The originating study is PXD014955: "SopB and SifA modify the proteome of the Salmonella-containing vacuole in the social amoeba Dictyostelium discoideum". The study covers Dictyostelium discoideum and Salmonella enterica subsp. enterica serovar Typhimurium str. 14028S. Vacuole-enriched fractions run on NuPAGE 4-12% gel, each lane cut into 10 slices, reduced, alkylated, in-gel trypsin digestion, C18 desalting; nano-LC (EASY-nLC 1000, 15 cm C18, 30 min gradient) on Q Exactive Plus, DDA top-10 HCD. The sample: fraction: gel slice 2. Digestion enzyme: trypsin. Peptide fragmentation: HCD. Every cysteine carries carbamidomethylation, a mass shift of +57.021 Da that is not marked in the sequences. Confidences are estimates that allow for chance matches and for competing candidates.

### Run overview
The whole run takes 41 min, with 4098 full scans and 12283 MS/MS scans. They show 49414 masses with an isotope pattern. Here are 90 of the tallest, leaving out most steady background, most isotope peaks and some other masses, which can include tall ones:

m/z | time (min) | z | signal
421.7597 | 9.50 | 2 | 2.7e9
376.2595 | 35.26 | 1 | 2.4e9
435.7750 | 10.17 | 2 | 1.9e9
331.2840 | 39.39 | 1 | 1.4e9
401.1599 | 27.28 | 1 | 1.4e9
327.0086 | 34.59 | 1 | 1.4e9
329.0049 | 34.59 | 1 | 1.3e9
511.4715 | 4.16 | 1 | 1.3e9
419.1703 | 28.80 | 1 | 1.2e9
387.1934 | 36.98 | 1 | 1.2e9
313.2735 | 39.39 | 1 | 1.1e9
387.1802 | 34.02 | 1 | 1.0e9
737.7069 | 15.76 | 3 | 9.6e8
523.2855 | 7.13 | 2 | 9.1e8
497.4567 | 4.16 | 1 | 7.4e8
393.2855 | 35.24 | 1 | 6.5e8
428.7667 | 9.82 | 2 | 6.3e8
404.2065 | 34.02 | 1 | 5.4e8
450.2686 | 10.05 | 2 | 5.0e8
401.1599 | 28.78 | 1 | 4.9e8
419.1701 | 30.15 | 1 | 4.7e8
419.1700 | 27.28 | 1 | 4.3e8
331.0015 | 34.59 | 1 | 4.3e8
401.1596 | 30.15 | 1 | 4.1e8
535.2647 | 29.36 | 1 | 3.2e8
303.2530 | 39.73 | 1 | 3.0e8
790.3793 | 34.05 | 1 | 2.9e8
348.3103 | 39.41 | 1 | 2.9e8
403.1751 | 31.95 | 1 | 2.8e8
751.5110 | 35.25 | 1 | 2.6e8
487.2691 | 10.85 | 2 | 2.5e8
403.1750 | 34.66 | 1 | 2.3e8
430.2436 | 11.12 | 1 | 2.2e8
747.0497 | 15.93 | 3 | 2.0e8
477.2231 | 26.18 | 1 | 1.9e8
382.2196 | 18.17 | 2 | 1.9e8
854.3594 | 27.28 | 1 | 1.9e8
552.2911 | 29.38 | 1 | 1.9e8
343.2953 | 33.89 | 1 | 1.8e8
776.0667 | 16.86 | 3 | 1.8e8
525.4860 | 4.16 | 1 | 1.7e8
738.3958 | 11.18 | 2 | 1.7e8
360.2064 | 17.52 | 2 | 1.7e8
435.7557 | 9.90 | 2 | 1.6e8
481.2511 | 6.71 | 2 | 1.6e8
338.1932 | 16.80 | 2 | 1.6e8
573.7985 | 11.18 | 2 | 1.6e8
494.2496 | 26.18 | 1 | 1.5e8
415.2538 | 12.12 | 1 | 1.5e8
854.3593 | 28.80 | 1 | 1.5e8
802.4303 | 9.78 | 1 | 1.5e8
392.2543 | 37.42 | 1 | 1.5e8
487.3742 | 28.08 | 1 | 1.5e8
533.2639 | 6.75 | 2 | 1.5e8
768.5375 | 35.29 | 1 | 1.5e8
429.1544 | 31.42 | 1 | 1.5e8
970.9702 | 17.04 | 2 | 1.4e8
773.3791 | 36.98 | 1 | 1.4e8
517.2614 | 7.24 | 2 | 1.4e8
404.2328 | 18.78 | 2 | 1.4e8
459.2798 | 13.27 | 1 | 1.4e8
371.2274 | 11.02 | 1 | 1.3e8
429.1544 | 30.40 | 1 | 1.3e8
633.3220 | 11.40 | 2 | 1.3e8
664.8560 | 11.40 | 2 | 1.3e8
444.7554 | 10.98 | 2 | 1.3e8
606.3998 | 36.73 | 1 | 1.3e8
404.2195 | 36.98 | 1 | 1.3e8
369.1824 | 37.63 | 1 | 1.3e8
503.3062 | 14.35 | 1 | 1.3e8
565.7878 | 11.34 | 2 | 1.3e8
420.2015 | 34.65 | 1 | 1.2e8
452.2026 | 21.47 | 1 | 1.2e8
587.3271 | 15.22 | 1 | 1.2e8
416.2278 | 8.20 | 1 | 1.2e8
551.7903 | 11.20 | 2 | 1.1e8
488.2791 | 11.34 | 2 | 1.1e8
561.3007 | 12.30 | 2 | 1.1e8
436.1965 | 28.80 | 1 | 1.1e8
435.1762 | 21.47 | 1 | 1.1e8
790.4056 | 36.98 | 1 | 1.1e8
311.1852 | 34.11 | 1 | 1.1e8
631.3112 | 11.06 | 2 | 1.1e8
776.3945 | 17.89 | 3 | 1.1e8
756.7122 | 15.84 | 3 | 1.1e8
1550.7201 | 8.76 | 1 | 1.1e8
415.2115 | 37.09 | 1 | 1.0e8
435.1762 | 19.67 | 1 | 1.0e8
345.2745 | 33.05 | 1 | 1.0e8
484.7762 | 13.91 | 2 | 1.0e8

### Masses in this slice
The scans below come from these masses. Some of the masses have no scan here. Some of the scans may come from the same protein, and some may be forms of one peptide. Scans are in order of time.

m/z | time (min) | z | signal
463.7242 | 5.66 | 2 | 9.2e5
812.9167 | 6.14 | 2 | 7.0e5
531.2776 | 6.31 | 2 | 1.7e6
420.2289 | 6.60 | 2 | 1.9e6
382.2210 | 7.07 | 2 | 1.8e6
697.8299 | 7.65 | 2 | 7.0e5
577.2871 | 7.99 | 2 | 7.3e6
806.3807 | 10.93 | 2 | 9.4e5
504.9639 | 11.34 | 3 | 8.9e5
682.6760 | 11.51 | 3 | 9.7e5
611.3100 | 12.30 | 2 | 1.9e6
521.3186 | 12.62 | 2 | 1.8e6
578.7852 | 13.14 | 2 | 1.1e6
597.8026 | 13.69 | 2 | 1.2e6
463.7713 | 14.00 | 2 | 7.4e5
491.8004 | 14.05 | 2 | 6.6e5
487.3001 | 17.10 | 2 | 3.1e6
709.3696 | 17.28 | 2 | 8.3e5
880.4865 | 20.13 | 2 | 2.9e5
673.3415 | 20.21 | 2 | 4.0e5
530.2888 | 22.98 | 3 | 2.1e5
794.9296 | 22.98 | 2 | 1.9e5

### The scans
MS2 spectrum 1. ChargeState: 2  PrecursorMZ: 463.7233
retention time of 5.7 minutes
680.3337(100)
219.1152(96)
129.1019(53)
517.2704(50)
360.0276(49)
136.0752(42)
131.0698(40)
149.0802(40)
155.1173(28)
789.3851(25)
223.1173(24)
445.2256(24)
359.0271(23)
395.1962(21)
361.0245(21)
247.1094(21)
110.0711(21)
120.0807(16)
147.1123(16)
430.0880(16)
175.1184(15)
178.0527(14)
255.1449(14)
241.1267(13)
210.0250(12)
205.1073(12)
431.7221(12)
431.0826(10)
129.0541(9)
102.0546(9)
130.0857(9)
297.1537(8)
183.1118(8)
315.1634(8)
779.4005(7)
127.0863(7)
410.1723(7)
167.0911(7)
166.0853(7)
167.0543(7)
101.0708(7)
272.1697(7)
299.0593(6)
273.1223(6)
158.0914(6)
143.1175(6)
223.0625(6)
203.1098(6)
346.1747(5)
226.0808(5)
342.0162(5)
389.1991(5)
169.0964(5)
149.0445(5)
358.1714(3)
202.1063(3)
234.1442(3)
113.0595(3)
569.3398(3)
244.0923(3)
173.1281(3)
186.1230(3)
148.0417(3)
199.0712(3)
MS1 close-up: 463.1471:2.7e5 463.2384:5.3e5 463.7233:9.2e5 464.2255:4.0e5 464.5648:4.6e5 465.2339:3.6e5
Candidate peptides:
1. M[Oxidation]VYGSTPR, 99%
Ions assigned: 175.1184 = y1; 272.1697 = y2; 517.2704 = y5; 680.3337 = y6; 779.4005 = y7; 247.1094 = b2; 410.1723 = b3; 158.0914 = y1-NH3; 255.1449 = y2-NH3; 183.1118 = b2-CH4SO; 346.1747 = b3-CH4SO; 219.1152 = a2; 431.7221 = parent-CH4SO++; 136.0752 = immonium Y

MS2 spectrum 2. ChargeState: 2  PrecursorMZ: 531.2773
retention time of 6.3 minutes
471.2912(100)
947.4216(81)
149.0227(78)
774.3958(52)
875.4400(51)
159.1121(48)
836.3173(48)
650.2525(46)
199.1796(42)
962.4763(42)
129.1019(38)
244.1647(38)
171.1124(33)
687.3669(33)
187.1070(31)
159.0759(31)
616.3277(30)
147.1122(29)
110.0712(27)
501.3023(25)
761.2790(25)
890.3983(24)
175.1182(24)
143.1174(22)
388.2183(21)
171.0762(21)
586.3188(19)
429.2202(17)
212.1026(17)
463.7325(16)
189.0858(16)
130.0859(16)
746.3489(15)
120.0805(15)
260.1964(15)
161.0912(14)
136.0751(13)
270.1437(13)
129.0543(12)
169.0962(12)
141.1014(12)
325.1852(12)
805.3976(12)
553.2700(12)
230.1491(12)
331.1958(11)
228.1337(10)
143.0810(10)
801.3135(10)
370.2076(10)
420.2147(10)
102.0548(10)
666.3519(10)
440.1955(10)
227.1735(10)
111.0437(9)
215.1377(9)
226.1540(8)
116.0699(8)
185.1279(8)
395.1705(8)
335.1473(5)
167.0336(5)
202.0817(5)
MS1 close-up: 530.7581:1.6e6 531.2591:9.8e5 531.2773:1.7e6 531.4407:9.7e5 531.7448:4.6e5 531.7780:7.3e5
Candidate peptides:
1. VSTSADIGSPK, 99%
Ions assigned: 147.1122 = y1; 244.1647 = y2; 331.1958 = y3; 388.2183 = y4; 501.3023 = y5; 616.3277 = y6; 687.3669 = y7; 774.3958 = y8; 875.4400 = y9; 962.4763 = y10; 187.1070 = b2; 129.1019 = y1-H2O; 130.0859 = y1-NH3; 226.1540 = y2-H2O; 370.2076 = y4-H2O; 429.2202 = y9-H2O++; 169.0962 = b2-H2O; 270.1437 = b3-H2O; 159.1121 = a2
Likely interfering peptide: IGGSCDPNIK, charge 2, m/z 530.76; its peaks: 171.1124 = b2; 228.1337 = b3; 260.1964 = y2; 471.2912 = y4; 586.3188 = y5; 746.3489 = y6; 801.3135 = b8; 890.3983 = y8; 947.4216 = y9

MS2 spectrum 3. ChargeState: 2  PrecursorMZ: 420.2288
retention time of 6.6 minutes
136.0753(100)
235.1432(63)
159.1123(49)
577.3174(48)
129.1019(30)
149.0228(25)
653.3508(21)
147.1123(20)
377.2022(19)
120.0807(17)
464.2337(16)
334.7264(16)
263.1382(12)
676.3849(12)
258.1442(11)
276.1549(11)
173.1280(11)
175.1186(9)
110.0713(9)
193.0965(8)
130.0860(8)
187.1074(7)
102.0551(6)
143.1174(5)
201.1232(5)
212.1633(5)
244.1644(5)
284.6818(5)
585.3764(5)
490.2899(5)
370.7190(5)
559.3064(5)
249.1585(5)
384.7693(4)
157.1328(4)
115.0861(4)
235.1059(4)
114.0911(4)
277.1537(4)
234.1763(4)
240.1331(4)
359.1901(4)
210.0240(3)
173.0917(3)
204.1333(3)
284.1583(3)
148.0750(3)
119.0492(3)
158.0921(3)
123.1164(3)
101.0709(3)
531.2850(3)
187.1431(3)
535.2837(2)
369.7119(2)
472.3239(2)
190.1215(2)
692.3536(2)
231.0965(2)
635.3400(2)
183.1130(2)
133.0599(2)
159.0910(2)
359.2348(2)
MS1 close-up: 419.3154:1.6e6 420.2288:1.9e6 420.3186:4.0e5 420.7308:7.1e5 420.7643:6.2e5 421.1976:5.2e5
Candidate peptides:
1. YVLSTEK, 95%
Ions assigned: 147.1123 = y1; 276.1549 = y2; 377.2022 = y3; 464.2337 = y4; 577.3174 = y5; 676.3849 = y6; 263.1382 = b2; 129.1019 = y1-H2O; 130.0860 = y1-NH3; 258.1442 = y2-H2O; 359.1901 = y3-H2O; 559.3064 = y5-H2O; 235.1432 = a2; 173.1280 = internal-LS-CO; 183.1130 = internal-LS-H2O; 201.1232 = internal-LS; 231.0965 = internal-TE; 102.0551 = immonium E; 136.0753 = immonium Y

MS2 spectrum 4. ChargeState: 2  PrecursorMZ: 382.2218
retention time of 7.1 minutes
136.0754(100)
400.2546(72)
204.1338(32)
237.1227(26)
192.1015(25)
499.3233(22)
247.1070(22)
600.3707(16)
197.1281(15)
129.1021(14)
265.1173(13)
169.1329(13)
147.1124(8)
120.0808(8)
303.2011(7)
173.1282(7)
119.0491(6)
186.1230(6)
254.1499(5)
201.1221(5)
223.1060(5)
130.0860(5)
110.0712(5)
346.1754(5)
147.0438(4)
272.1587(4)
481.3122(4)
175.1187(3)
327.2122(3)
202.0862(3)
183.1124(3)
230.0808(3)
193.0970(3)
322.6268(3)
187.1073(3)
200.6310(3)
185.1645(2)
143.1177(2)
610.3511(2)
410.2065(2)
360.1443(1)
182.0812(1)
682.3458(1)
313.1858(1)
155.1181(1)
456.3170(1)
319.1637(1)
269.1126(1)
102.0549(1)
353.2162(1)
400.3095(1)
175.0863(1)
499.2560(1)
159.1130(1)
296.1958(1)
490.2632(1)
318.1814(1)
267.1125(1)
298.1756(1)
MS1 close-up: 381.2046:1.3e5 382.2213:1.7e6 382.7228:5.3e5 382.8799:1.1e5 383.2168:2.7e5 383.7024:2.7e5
Candidate peptides:
1. YTVPVGK, 99%
Ions assigned: 147.1124 = y1; 204.1338 = y2; 303.2011 = y3; 400.2546 = y4; 200.6310 = y4++; 499.3233 = y5; 600.3707 = y6; 265.1173 = b2; 129.1021 = y1-H2O; 130.0860 = y1-NH3; 186.1230 = y2-H2O; 187.1073 = y2-NH3; 247.1070 = b2-H2O; 346.1754 = b3-H2O; 237.1227 = a2; 169.1329 = internal-VP-CO; 173.1282 = internal-TV-CO; 183.1124 = internal-TV-H2O; 197.1281 = internal-VP; 201.1221 = internal-TV; 254.1499 = internal-PVG; 296.1958 = internal-VPV; 298.1756 = internal-TVP; 353.2162 = internal-VPVG; 136.0754 = immonium Y

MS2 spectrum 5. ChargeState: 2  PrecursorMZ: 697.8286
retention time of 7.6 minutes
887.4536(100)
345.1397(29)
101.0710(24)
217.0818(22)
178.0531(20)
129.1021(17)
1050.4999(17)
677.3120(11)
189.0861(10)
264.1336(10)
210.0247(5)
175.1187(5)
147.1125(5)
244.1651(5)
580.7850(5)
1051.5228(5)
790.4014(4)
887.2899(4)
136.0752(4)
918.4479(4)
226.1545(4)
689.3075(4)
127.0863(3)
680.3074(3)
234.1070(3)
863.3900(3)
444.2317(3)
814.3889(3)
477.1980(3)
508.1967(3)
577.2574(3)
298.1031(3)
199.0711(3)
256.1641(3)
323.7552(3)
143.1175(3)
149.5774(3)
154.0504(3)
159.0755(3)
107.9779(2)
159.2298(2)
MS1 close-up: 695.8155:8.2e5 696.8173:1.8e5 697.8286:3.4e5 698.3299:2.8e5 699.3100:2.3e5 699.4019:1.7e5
Candidate peptides:
1. SEQYPITSENAR, 99%
Ions assigned: 175.1187 = y1; 677.3120 = y6; 790.4014 = y7; 887.4536 = y8; 444.2317 = y8++; 217.0818 = b2; 345.1397 = b3; 508.1967 = b4; 580.7850 = y10-H2O++; 199.0711 = b2-H2O; 189.0861 = a2; 689.3075 = parent-NH3++; 101.0710 = immonium Q; 136.0752 = immonium Y

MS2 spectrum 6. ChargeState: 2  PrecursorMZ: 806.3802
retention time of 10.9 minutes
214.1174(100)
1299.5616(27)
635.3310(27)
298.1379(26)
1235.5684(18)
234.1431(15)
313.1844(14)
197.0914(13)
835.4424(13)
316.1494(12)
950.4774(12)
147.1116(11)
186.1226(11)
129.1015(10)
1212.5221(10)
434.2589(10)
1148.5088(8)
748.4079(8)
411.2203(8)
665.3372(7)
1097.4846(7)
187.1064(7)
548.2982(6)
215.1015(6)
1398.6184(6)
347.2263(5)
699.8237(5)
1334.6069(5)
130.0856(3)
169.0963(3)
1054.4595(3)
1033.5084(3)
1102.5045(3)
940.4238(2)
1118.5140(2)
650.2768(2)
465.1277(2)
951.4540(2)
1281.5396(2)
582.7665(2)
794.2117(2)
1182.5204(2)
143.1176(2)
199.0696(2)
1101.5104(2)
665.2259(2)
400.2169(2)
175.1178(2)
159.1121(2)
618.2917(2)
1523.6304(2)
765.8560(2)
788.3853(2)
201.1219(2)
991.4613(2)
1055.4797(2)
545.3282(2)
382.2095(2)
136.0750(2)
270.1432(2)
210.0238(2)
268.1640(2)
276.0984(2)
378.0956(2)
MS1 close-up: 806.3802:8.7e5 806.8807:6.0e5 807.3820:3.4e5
Candidate peptides:
1. VNVSDM[Oxidation]DSISNSLSK, 99%
Ions assigned: 147.1116 = y1; 234.1431 = y2; 347.2263 = y3; 434.2589 = y4; 548.2982 = y5; 635.3310 = y6; 748.4079 = y7; 835.4424 = y8; 950.4774 = y9; 1212.5221 = y11; 1299.5616 = y12; 650.2768 = y12++; 1398.6184 = y13; 699.8237 = y13++; 214.1174 = b2; 313.1844 = b3; 400.2169 = b4; 129.1015 = y1-H2O; 130.0856 = y1-NH3; 1033.5084 = y10-CH4SO; 1235.5684 = y12-CH4SO; 1281.5396 = y12-H2O; 197.0914 = b2-NH3; 382.2095 = b4-H2O; 186.1226 = a2; 159.1121 = internal-VS-CO; 169.0963 = internal-VS-H2O; 187.1064 = internal-VS; 201.1219 = internal-SI; 298.1379 = internal-DSI-H2O; 316.1494 = internal-DSI; 378.0956 = internal-DM[Oxidation]D; 465.1277 = internal-SDM[Oxidation]D

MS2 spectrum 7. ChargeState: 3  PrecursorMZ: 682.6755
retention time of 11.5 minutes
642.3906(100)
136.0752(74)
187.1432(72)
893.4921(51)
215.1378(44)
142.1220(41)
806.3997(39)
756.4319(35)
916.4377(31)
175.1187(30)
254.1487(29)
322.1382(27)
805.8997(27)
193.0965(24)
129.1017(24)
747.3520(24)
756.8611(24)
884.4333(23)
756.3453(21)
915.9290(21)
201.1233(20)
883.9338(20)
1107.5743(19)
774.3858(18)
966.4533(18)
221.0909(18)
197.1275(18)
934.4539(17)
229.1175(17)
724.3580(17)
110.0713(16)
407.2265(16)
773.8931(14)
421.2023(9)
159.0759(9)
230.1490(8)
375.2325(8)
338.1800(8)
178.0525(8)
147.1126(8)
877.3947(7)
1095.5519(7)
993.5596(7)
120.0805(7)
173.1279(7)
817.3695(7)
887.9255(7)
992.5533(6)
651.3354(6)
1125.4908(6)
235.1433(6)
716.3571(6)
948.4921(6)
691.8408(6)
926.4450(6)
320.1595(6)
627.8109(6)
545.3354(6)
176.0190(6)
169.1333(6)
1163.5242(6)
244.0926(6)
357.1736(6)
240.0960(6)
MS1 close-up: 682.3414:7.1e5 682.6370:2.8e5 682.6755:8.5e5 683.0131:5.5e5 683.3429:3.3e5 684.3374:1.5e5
Candidate peptides:
1. ITGYVEQM[Oxidation]DVHNPGLTVR isolated at M+1, 99%
Ions assigned: 175.1187 = y1; 375.2325 = y3; 545.3354 = y5; 642.3906 = y6; 756.4319 = y7; 893.4921 = y8; 992.5533 = y9; 1107.5743 = y10; 627.8109 = y11++; 691.8408 = y12++; 805.8997 = y14++; 915.9290 = y16++; 966.4533 = y17++; 215.1378 = b2; 747.3520 = y13-H2O++; 773.8931 = y14-CH4SO++; 883.9338 = y16-CH4SO++; 197.1275 = b2-H2O; 254.1487 = b3-H2O; 877.3947 = b16-H2O++; 187.1432 = a2; 159.0759 = internal-TG; 173.1279 = internal-TV-CO; 193.0965 = internal-GY-CO; 201.1233 = internal-TV; 221.0909 = internal-GY; 229.1175 = internal-VE; 320.1595 = internal-GYV; 322.1382 = internal-TGY; 357.1736 = internal-VEQ; 421.2023 = internal-TGYV; 110.0713 = immonium H; 136.0752 = immonium Y; 806.3997 = y14++ M+1; 884.4333 = y16-CH4SO++ M+1; 916.4377 = y16++ M+1; 993.5596 = y9 M+1

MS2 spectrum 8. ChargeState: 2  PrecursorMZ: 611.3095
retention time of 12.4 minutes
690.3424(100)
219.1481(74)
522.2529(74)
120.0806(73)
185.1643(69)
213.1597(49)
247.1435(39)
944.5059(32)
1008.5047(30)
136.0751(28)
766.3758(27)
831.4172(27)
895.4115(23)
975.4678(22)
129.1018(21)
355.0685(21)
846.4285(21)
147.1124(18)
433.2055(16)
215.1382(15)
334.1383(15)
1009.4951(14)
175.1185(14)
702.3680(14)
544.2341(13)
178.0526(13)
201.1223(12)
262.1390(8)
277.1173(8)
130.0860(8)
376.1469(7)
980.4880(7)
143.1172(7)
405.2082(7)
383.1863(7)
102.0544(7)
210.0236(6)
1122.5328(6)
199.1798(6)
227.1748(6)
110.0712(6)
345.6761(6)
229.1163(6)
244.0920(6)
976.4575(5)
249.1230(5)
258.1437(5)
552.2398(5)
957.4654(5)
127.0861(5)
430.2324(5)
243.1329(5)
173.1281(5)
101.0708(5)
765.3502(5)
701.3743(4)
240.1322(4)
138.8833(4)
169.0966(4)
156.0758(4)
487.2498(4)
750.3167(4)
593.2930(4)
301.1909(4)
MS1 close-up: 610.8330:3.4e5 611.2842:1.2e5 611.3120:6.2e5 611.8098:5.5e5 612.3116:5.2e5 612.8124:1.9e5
Candidate peptides:
1. VFEGVPAPYDK, 99%
Ions assigned: 147.1124 = y1; 262.1390 = y2; 522.2529 = y4; 593.2930 = y5; 690.3424 = y6; 345.6761 = y6++; 846.4285 = y8; 975.4678 = y9; 1122.5328 = y10; 247.1435 = b2; 433.2055 = b4; 129.1018 = y1-H2O; 130.0860 = y1-NH3; 957.4654 = y9-H2O; 219.1481 = a2; 405.2082 = a4; 169.0966 = internal-PA; 249.1230 = internal-FE-CO; 277.1173 = internal-FE; 334.1383 = internal-FEG; 376.1469 = internal-PYD; 544.2341 = internal-PAPYD; 102.0544 = immonium E; 120.0806 = immonium F; 136.0751 = immonium Y

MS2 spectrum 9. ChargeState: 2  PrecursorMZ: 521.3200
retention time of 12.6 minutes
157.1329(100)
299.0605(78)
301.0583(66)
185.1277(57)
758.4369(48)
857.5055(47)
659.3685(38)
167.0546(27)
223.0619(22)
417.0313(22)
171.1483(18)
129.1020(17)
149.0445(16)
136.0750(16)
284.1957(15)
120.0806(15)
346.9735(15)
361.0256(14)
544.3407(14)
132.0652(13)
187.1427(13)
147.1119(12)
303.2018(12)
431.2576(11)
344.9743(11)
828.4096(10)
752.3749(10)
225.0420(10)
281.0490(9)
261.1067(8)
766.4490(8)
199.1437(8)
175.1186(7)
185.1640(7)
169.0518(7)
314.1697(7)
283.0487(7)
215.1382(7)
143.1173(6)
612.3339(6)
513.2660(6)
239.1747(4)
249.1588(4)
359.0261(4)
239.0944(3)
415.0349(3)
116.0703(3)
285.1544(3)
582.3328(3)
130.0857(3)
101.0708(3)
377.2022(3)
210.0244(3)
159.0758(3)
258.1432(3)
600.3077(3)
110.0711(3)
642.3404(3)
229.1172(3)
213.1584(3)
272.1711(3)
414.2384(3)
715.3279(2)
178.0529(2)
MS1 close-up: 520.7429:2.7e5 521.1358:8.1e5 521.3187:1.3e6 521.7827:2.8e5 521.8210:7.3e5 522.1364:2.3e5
Candidate peptides:
1. AIVVDIQGVK, 99%
Ions assigned: 147.1119 = y1; 303.2018 = y3; 431.2576 = y4; 544.3407 = y5; 659.3685 = y6; 758.4369 = y7; 857.5055 = y8; 185.1277 = b2; 284.1957 = b3; 129.1020 = y1-H2O; 130.0857 = y1-NH3; 642.3404 = y6-NH3; 157.1329 = a2; 285.1544 = internal-QGV; 314.1697 = internal-VVD; 101.0708 = immonium Q

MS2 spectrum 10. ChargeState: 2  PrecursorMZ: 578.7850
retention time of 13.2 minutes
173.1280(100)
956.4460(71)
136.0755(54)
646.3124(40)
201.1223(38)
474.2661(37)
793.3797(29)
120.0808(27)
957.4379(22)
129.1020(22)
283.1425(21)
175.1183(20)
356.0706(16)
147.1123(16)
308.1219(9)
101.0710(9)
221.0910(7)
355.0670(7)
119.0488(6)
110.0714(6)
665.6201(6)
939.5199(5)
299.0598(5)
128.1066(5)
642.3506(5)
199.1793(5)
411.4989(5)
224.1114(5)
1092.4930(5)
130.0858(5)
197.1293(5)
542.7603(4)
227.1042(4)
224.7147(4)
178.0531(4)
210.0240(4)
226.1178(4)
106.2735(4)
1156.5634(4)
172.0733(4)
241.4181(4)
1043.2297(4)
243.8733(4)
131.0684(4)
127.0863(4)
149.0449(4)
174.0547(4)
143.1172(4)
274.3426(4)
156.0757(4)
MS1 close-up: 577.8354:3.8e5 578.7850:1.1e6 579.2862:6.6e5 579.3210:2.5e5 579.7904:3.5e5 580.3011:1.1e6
Candidate peptides:
1. TVYFGDIGER, 98%
Ions assigned: 175.1183 = y1; 474.2661 = y4; 646.3124 = y6; 793.3797 = y7; 956.4460 = y8; 201.1223 = b2; 173.1280 = a2; 1156.5634 = parent; 120.0808 = immonium F; 136.0755 = immonium Y

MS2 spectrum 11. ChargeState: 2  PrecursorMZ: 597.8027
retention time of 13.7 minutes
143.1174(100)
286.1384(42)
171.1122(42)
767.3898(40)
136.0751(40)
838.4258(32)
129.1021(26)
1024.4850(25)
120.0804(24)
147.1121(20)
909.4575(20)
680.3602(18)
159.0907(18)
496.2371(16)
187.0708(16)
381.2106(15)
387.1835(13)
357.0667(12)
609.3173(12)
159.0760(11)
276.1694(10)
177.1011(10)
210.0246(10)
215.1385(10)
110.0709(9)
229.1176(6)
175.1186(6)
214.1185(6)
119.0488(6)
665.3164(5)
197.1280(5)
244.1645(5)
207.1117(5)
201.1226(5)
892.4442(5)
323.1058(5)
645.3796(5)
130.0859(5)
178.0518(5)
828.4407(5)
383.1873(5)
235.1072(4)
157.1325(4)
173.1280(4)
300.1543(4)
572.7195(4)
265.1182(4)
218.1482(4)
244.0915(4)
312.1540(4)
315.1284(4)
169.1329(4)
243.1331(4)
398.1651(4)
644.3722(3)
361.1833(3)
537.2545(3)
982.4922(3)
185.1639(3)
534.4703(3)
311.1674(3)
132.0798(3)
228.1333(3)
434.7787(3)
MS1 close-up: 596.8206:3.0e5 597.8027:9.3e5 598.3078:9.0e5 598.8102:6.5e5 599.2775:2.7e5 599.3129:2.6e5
Candidate peptides:
1. GLDAASALDYAK, 99%
Ions assigned: 147.1121 = y1; 218.1482 = y2; 381.2106 = y3; 496.2371 = y4; 609.3173 = y5; 680.3602 = y6; 767.3898 = y7; 838.4258 = y8; 909.4575 = y9; 1024.4850 = y10; 171.1122 = b2; 286.1384 = b3; 129.1021 = y1-H2O; 130.0859 = y1-NH3; 201.1226 = y2-NH3; 892.4442 = y9-NH3; 143.1174 = a2; 159.0760 = internal-AS; 187.0708 = internal-DA; 207.1117 = internal-YA-CO; 229.1176 = internal-LD; 235.1072 = internal-YA; 300.1543 = internal-LDA; 387.1835 = internal-SALD; 136.0751 = immonium Y

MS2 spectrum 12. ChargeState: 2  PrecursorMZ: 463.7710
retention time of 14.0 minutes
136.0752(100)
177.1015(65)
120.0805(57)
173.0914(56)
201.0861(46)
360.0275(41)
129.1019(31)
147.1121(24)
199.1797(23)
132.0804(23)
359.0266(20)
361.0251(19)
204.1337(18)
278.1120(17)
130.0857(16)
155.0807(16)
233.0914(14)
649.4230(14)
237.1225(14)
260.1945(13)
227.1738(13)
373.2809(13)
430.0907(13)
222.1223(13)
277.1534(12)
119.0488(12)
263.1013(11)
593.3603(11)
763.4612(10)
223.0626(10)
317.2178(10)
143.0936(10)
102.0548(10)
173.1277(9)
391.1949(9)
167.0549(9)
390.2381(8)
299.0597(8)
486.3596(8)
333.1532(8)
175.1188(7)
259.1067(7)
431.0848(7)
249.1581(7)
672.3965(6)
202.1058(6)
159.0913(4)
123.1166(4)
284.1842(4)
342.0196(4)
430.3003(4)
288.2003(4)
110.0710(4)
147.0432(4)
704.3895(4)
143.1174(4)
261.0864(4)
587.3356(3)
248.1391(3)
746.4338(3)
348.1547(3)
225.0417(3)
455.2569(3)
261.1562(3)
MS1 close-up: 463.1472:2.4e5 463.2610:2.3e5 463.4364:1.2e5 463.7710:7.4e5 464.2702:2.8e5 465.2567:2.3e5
Candidate peptides:
1. YNYLLLK, 95%
Ions assigned: 147.1121 = y1; 260.1945 = y2; 373.2809 = y3; 486.3596 = y4; 649.4230 = y5; 763.4612 = y6; 278.1120 = b2; 129.1019 = y1-H2O; 130.0857 = y1-NH3; 746.4338 = y6-NH3; 261.0864 = b2-NH3; 455.2569 = parent-NH3++; 390.2381 = internal-YLL; 391.1949 = internal-NYL; 136.0752 = immonium Y

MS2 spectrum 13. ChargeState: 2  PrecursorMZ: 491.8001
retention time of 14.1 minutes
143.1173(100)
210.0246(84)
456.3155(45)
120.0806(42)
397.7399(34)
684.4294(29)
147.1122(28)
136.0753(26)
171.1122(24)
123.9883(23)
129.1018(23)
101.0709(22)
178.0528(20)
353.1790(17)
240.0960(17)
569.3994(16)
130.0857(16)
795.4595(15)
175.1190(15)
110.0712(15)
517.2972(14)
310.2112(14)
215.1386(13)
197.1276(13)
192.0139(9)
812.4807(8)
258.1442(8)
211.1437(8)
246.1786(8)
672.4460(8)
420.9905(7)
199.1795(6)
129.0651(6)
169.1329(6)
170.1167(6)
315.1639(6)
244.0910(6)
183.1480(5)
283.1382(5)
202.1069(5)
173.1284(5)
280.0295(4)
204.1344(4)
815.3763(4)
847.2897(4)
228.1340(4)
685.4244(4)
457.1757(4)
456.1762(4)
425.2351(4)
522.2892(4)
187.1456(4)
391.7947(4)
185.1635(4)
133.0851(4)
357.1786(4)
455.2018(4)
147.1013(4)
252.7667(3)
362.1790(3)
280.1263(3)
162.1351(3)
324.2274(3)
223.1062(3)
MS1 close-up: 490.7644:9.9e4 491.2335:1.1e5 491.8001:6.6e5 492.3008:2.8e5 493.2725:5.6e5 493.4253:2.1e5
Candidate peptides:
1. GLQDLPLVK, 95%
Ions assigned: 147.1122 = y1; 246.1786 = y2; 456.3155 = y4; 569.3994 = y5; 684.4294 = y6; 812.4807 = y7; 171.1122 = b2; 129.1018 = y1-H2O; 130.0857 = y1-NH3; 795.4595 = y7-NH3; 397.7399 = y7-H2O++; 143.1173 = a2; 310.2112 = internal-PLV; 324.2274 = internal-LPL; 101.0709 = immonium Q

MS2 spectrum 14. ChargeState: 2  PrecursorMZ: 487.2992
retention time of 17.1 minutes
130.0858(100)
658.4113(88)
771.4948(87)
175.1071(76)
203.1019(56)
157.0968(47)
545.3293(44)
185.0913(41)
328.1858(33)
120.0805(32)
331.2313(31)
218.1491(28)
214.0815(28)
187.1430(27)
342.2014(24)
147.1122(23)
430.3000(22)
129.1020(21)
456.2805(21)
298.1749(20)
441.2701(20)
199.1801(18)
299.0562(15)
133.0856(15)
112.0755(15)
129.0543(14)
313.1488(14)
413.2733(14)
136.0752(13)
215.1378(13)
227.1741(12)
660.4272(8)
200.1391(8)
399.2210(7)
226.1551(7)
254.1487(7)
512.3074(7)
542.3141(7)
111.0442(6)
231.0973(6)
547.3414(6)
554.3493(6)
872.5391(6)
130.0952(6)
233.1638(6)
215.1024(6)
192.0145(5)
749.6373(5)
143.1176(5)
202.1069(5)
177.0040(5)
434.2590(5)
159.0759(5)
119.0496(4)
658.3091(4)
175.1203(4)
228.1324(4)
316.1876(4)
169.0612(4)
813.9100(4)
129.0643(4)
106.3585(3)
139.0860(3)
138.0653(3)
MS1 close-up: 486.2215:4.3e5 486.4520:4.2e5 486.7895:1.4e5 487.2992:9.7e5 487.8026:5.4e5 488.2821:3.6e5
Candidate peptides:
1. TTLLDVLAK, 99%
Ions assigned: 147.1122 = y1; 218.1491 = y2; 331.2313 = y3; 430.3000 = y4; 545.3293 = y5; 658.4113 = y6; 771.4948 = y7; 872.5391 = y8; 203.1019 = b2; 316.1876 = b3; 129.1020 = y1-H2O; 130.0858 = y1-NH3; 200.1391 = y2-H2O; 413.2733 = y4-NH3; 185.0913 = b2-H2O; 298.1749 = b3-H2O; 175.1071 = a2; 187.1430 = internal-TL-CO; 199.1801 = internal-LL-CO; 215.1024 = internal-DV; 215.1378 = internal-TL; 227.1741 = internal-LL; 328.1858 = internal-LDV; 342.2014 = internal-LLD; 399.2210 = internal-DVLA; 441.2701 = internal-LLDV

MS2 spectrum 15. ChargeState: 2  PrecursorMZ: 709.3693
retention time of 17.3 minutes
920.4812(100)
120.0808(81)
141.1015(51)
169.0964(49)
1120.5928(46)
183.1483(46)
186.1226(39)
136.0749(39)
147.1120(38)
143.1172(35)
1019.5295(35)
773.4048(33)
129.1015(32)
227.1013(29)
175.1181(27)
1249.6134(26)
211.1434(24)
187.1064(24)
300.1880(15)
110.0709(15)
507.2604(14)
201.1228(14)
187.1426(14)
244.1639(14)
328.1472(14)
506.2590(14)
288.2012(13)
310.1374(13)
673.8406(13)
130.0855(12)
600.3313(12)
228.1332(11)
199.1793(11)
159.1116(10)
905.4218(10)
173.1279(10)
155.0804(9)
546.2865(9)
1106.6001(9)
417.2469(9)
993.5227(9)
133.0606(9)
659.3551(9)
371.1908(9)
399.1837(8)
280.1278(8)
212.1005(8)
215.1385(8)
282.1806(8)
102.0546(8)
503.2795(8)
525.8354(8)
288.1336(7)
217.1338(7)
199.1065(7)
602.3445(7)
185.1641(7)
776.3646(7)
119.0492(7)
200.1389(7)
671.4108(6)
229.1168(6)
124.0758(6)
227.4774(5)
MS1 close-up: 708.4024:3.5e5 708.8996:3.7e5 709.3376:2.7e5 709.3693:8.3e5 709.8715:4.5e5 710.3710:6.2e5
Candidate peptides:
1. APETVFNLEELR, 99%
Ions assigned: 175.1181 = y1; 288.2012 = y2; 417.2469 = y3; 546.2865 = y4; 773.4048 = y6; 920.4812 = y7; 1019.5295 = y8; 1120.5928 = y9; 1249.6134 = y10; 673.8406 = y11++; 169.0964 = b2; 399.1837 = b4; 280.1278 = b3-H2O; 141.1015 = a2; 371.1908 = a4; 310.1374 = internal-PET-H2O; 328.1472 = internal-PET; 102.0546 = immonium E; 120.0808 = immonium F

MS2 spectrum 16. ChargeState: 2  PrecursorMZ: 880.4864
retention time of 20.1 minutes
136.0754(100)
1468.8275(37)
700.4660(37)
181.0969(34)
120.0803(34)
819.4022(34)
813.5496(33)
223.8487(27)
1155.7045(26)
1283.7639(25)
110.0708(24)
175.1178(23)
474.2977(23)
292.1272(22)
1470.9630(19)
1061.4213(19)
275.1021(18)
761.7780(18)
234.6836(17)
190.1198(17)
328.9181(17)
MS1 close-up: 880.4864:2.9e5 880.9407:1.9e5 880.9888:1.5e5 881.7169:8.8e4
Candidate peptides:
1. YQGQQNDIILLSLVR, 99%
Ions assigned: 175.1178 = y1; 474.2977 = y4; 700.4660 = y6; 813.5496 = y7; 1155.7045 = y10; 1283.7639 = y11; 1468.8275 = y13; 292.1272 = b2; 275.1021 = b2-NH3; 136.0754 = immonium Y

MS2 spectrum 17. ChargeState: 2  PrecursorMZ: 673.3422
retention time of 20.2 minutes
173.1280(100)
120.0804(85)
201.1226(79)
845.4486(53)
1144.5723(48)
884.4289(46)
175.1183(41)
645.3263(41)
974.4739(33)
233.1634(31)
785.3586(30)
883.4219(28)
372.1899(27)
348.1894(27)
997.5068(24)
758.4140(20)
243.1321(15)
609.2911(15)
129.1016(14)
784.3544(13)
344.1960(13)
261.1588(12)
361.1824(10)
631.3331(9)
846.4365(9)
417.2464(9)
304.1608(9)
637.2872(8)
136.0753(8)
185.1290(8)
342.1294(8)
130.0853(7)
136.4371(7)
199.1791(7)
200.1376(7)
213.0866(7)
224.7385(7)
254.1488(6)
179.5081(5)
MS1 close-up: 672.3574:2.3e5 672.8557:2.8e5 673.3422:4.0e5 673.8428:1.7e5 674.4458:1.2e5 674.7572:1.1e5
Candidate peptides:
1. [Gln->pyro-Glu]-QFIESLNNLER, 99%
Ions assigned: 175.1183 = y1; 304.1608 = y2; 417.2464 = y3; 645.3263 = y5; 758.4140 = y6; 845.4486 = y7; 974.4739 = y8; 372.1899 = b3; 344.1960 = a3; 120.0804 = immonium F

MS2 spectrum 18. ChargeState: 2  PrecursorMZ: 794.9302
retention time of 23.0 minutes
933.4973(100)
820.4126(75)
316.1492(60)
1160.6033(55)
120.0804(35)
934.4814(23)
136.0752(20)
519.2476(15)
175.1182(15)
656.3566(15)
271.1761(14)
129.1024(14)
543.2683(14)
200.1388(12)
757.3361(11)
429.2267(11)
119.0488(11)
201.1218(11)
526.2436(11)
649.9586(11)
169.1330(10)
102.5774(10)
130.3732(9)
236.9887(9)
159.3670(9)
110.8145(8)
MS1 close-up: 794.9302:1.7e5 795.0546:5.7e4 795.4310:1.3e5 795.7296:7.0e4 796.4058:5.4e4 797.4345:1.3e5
Candidate peptides:
1. SDLLNIISTLSQER, 99%
Ions assigned: 175.1182 = y1; 519.2476 = y4; 820.4126 = y7; 933.4973 = y8; 1160.6033 = y10; 316.1492 = b3; 429.2267 = b4; 543.2683 = b5; 656.3566 = b6; 526.2436 = b5-NH3; 201.1218 = internal-IS

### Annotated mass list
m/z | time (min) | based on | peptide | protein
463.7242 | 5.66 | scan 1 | M[Oxidation]VYGSTPR | vwkA
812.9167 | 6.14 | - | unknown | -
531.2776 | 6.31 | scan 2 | VSTSADIGSPK | Wntless-like transmembrane domain-containing protein (Q54BT0)
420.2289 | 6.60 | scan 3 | YVLSTEK | vwkA
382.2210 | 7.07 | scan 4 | YTVPVGK | abcG9
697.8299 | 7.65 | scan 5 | SEQYPITSENAR | aqr
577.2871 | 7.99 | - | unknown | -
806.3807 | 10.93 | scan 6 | VNVSDM[Oxidation]DSISNSLSK | vwkA
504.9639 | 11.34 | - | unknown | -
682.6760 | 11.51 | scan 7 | ITGYVEQM[Oxidation]DVHNPGLTVR isolated at M+1 | abcG9 (or a close relative)
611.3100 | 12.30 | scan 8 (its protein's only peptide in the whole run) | VFEGVPAPYDK | rpl13a (rests on one peptide)
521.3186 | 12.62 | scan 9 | AIVVDIQGVK | vwkA
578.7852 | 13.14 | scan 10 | TVYFGDIGER | abcG9 (or a close relative)
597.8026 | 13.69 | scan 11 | GLDAASALDYAK | abcG9 (or a close relative)
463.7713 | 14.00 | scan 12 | YNYLLLK | aqr
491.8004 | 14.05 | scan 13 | GLQDLPLVK | aqr
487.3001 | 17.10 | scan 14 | TTLLDVLAK | abcG9 (or a close relative)
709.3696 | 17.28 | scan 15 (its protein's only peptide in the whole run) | APETVFNLEELR | myoD (rests on one peptide)
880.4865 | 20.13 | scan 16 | YQGQQNDIILLSLVR | aqr
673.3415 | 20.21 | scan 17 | [Gln->pyro-Glu]-QFIESLNNLER | aqr
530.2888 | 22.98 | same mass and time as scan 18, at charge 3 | SDLLNIISTLSQER | aqr
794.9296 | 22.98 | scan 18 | SDLLNIISTLSQER | aqr

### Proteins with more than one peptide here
- Scans 1, 3, 6 and 9: 4 peptides of Alpha-protein kinase vwkA (vwkA, Q6B9X6). These scans cover residues 5-11, 21-35, 73-80 and 540-549 of its 625 residues.
- Scans 4, 7, 10, 11 and 14: 5 peptides of ABC transporter G family member 9 (abcG9, Q8T683). These scans cover residues 313-324, 829-835, 865-873, 898-915 and 1044-1053 of its 1448 residues. 4 of the peptides could also come from a close relative.
- Scans 5, 12, 13, 16, 17 and 18: 6 peptides of Intron-binding protein aquarius (aqr, Q555Z2). These scans cover residues 265-275, 406-419, 1110-1116, 1260-1268, 1376-1390 and 1448-1459 of its 1487 residues.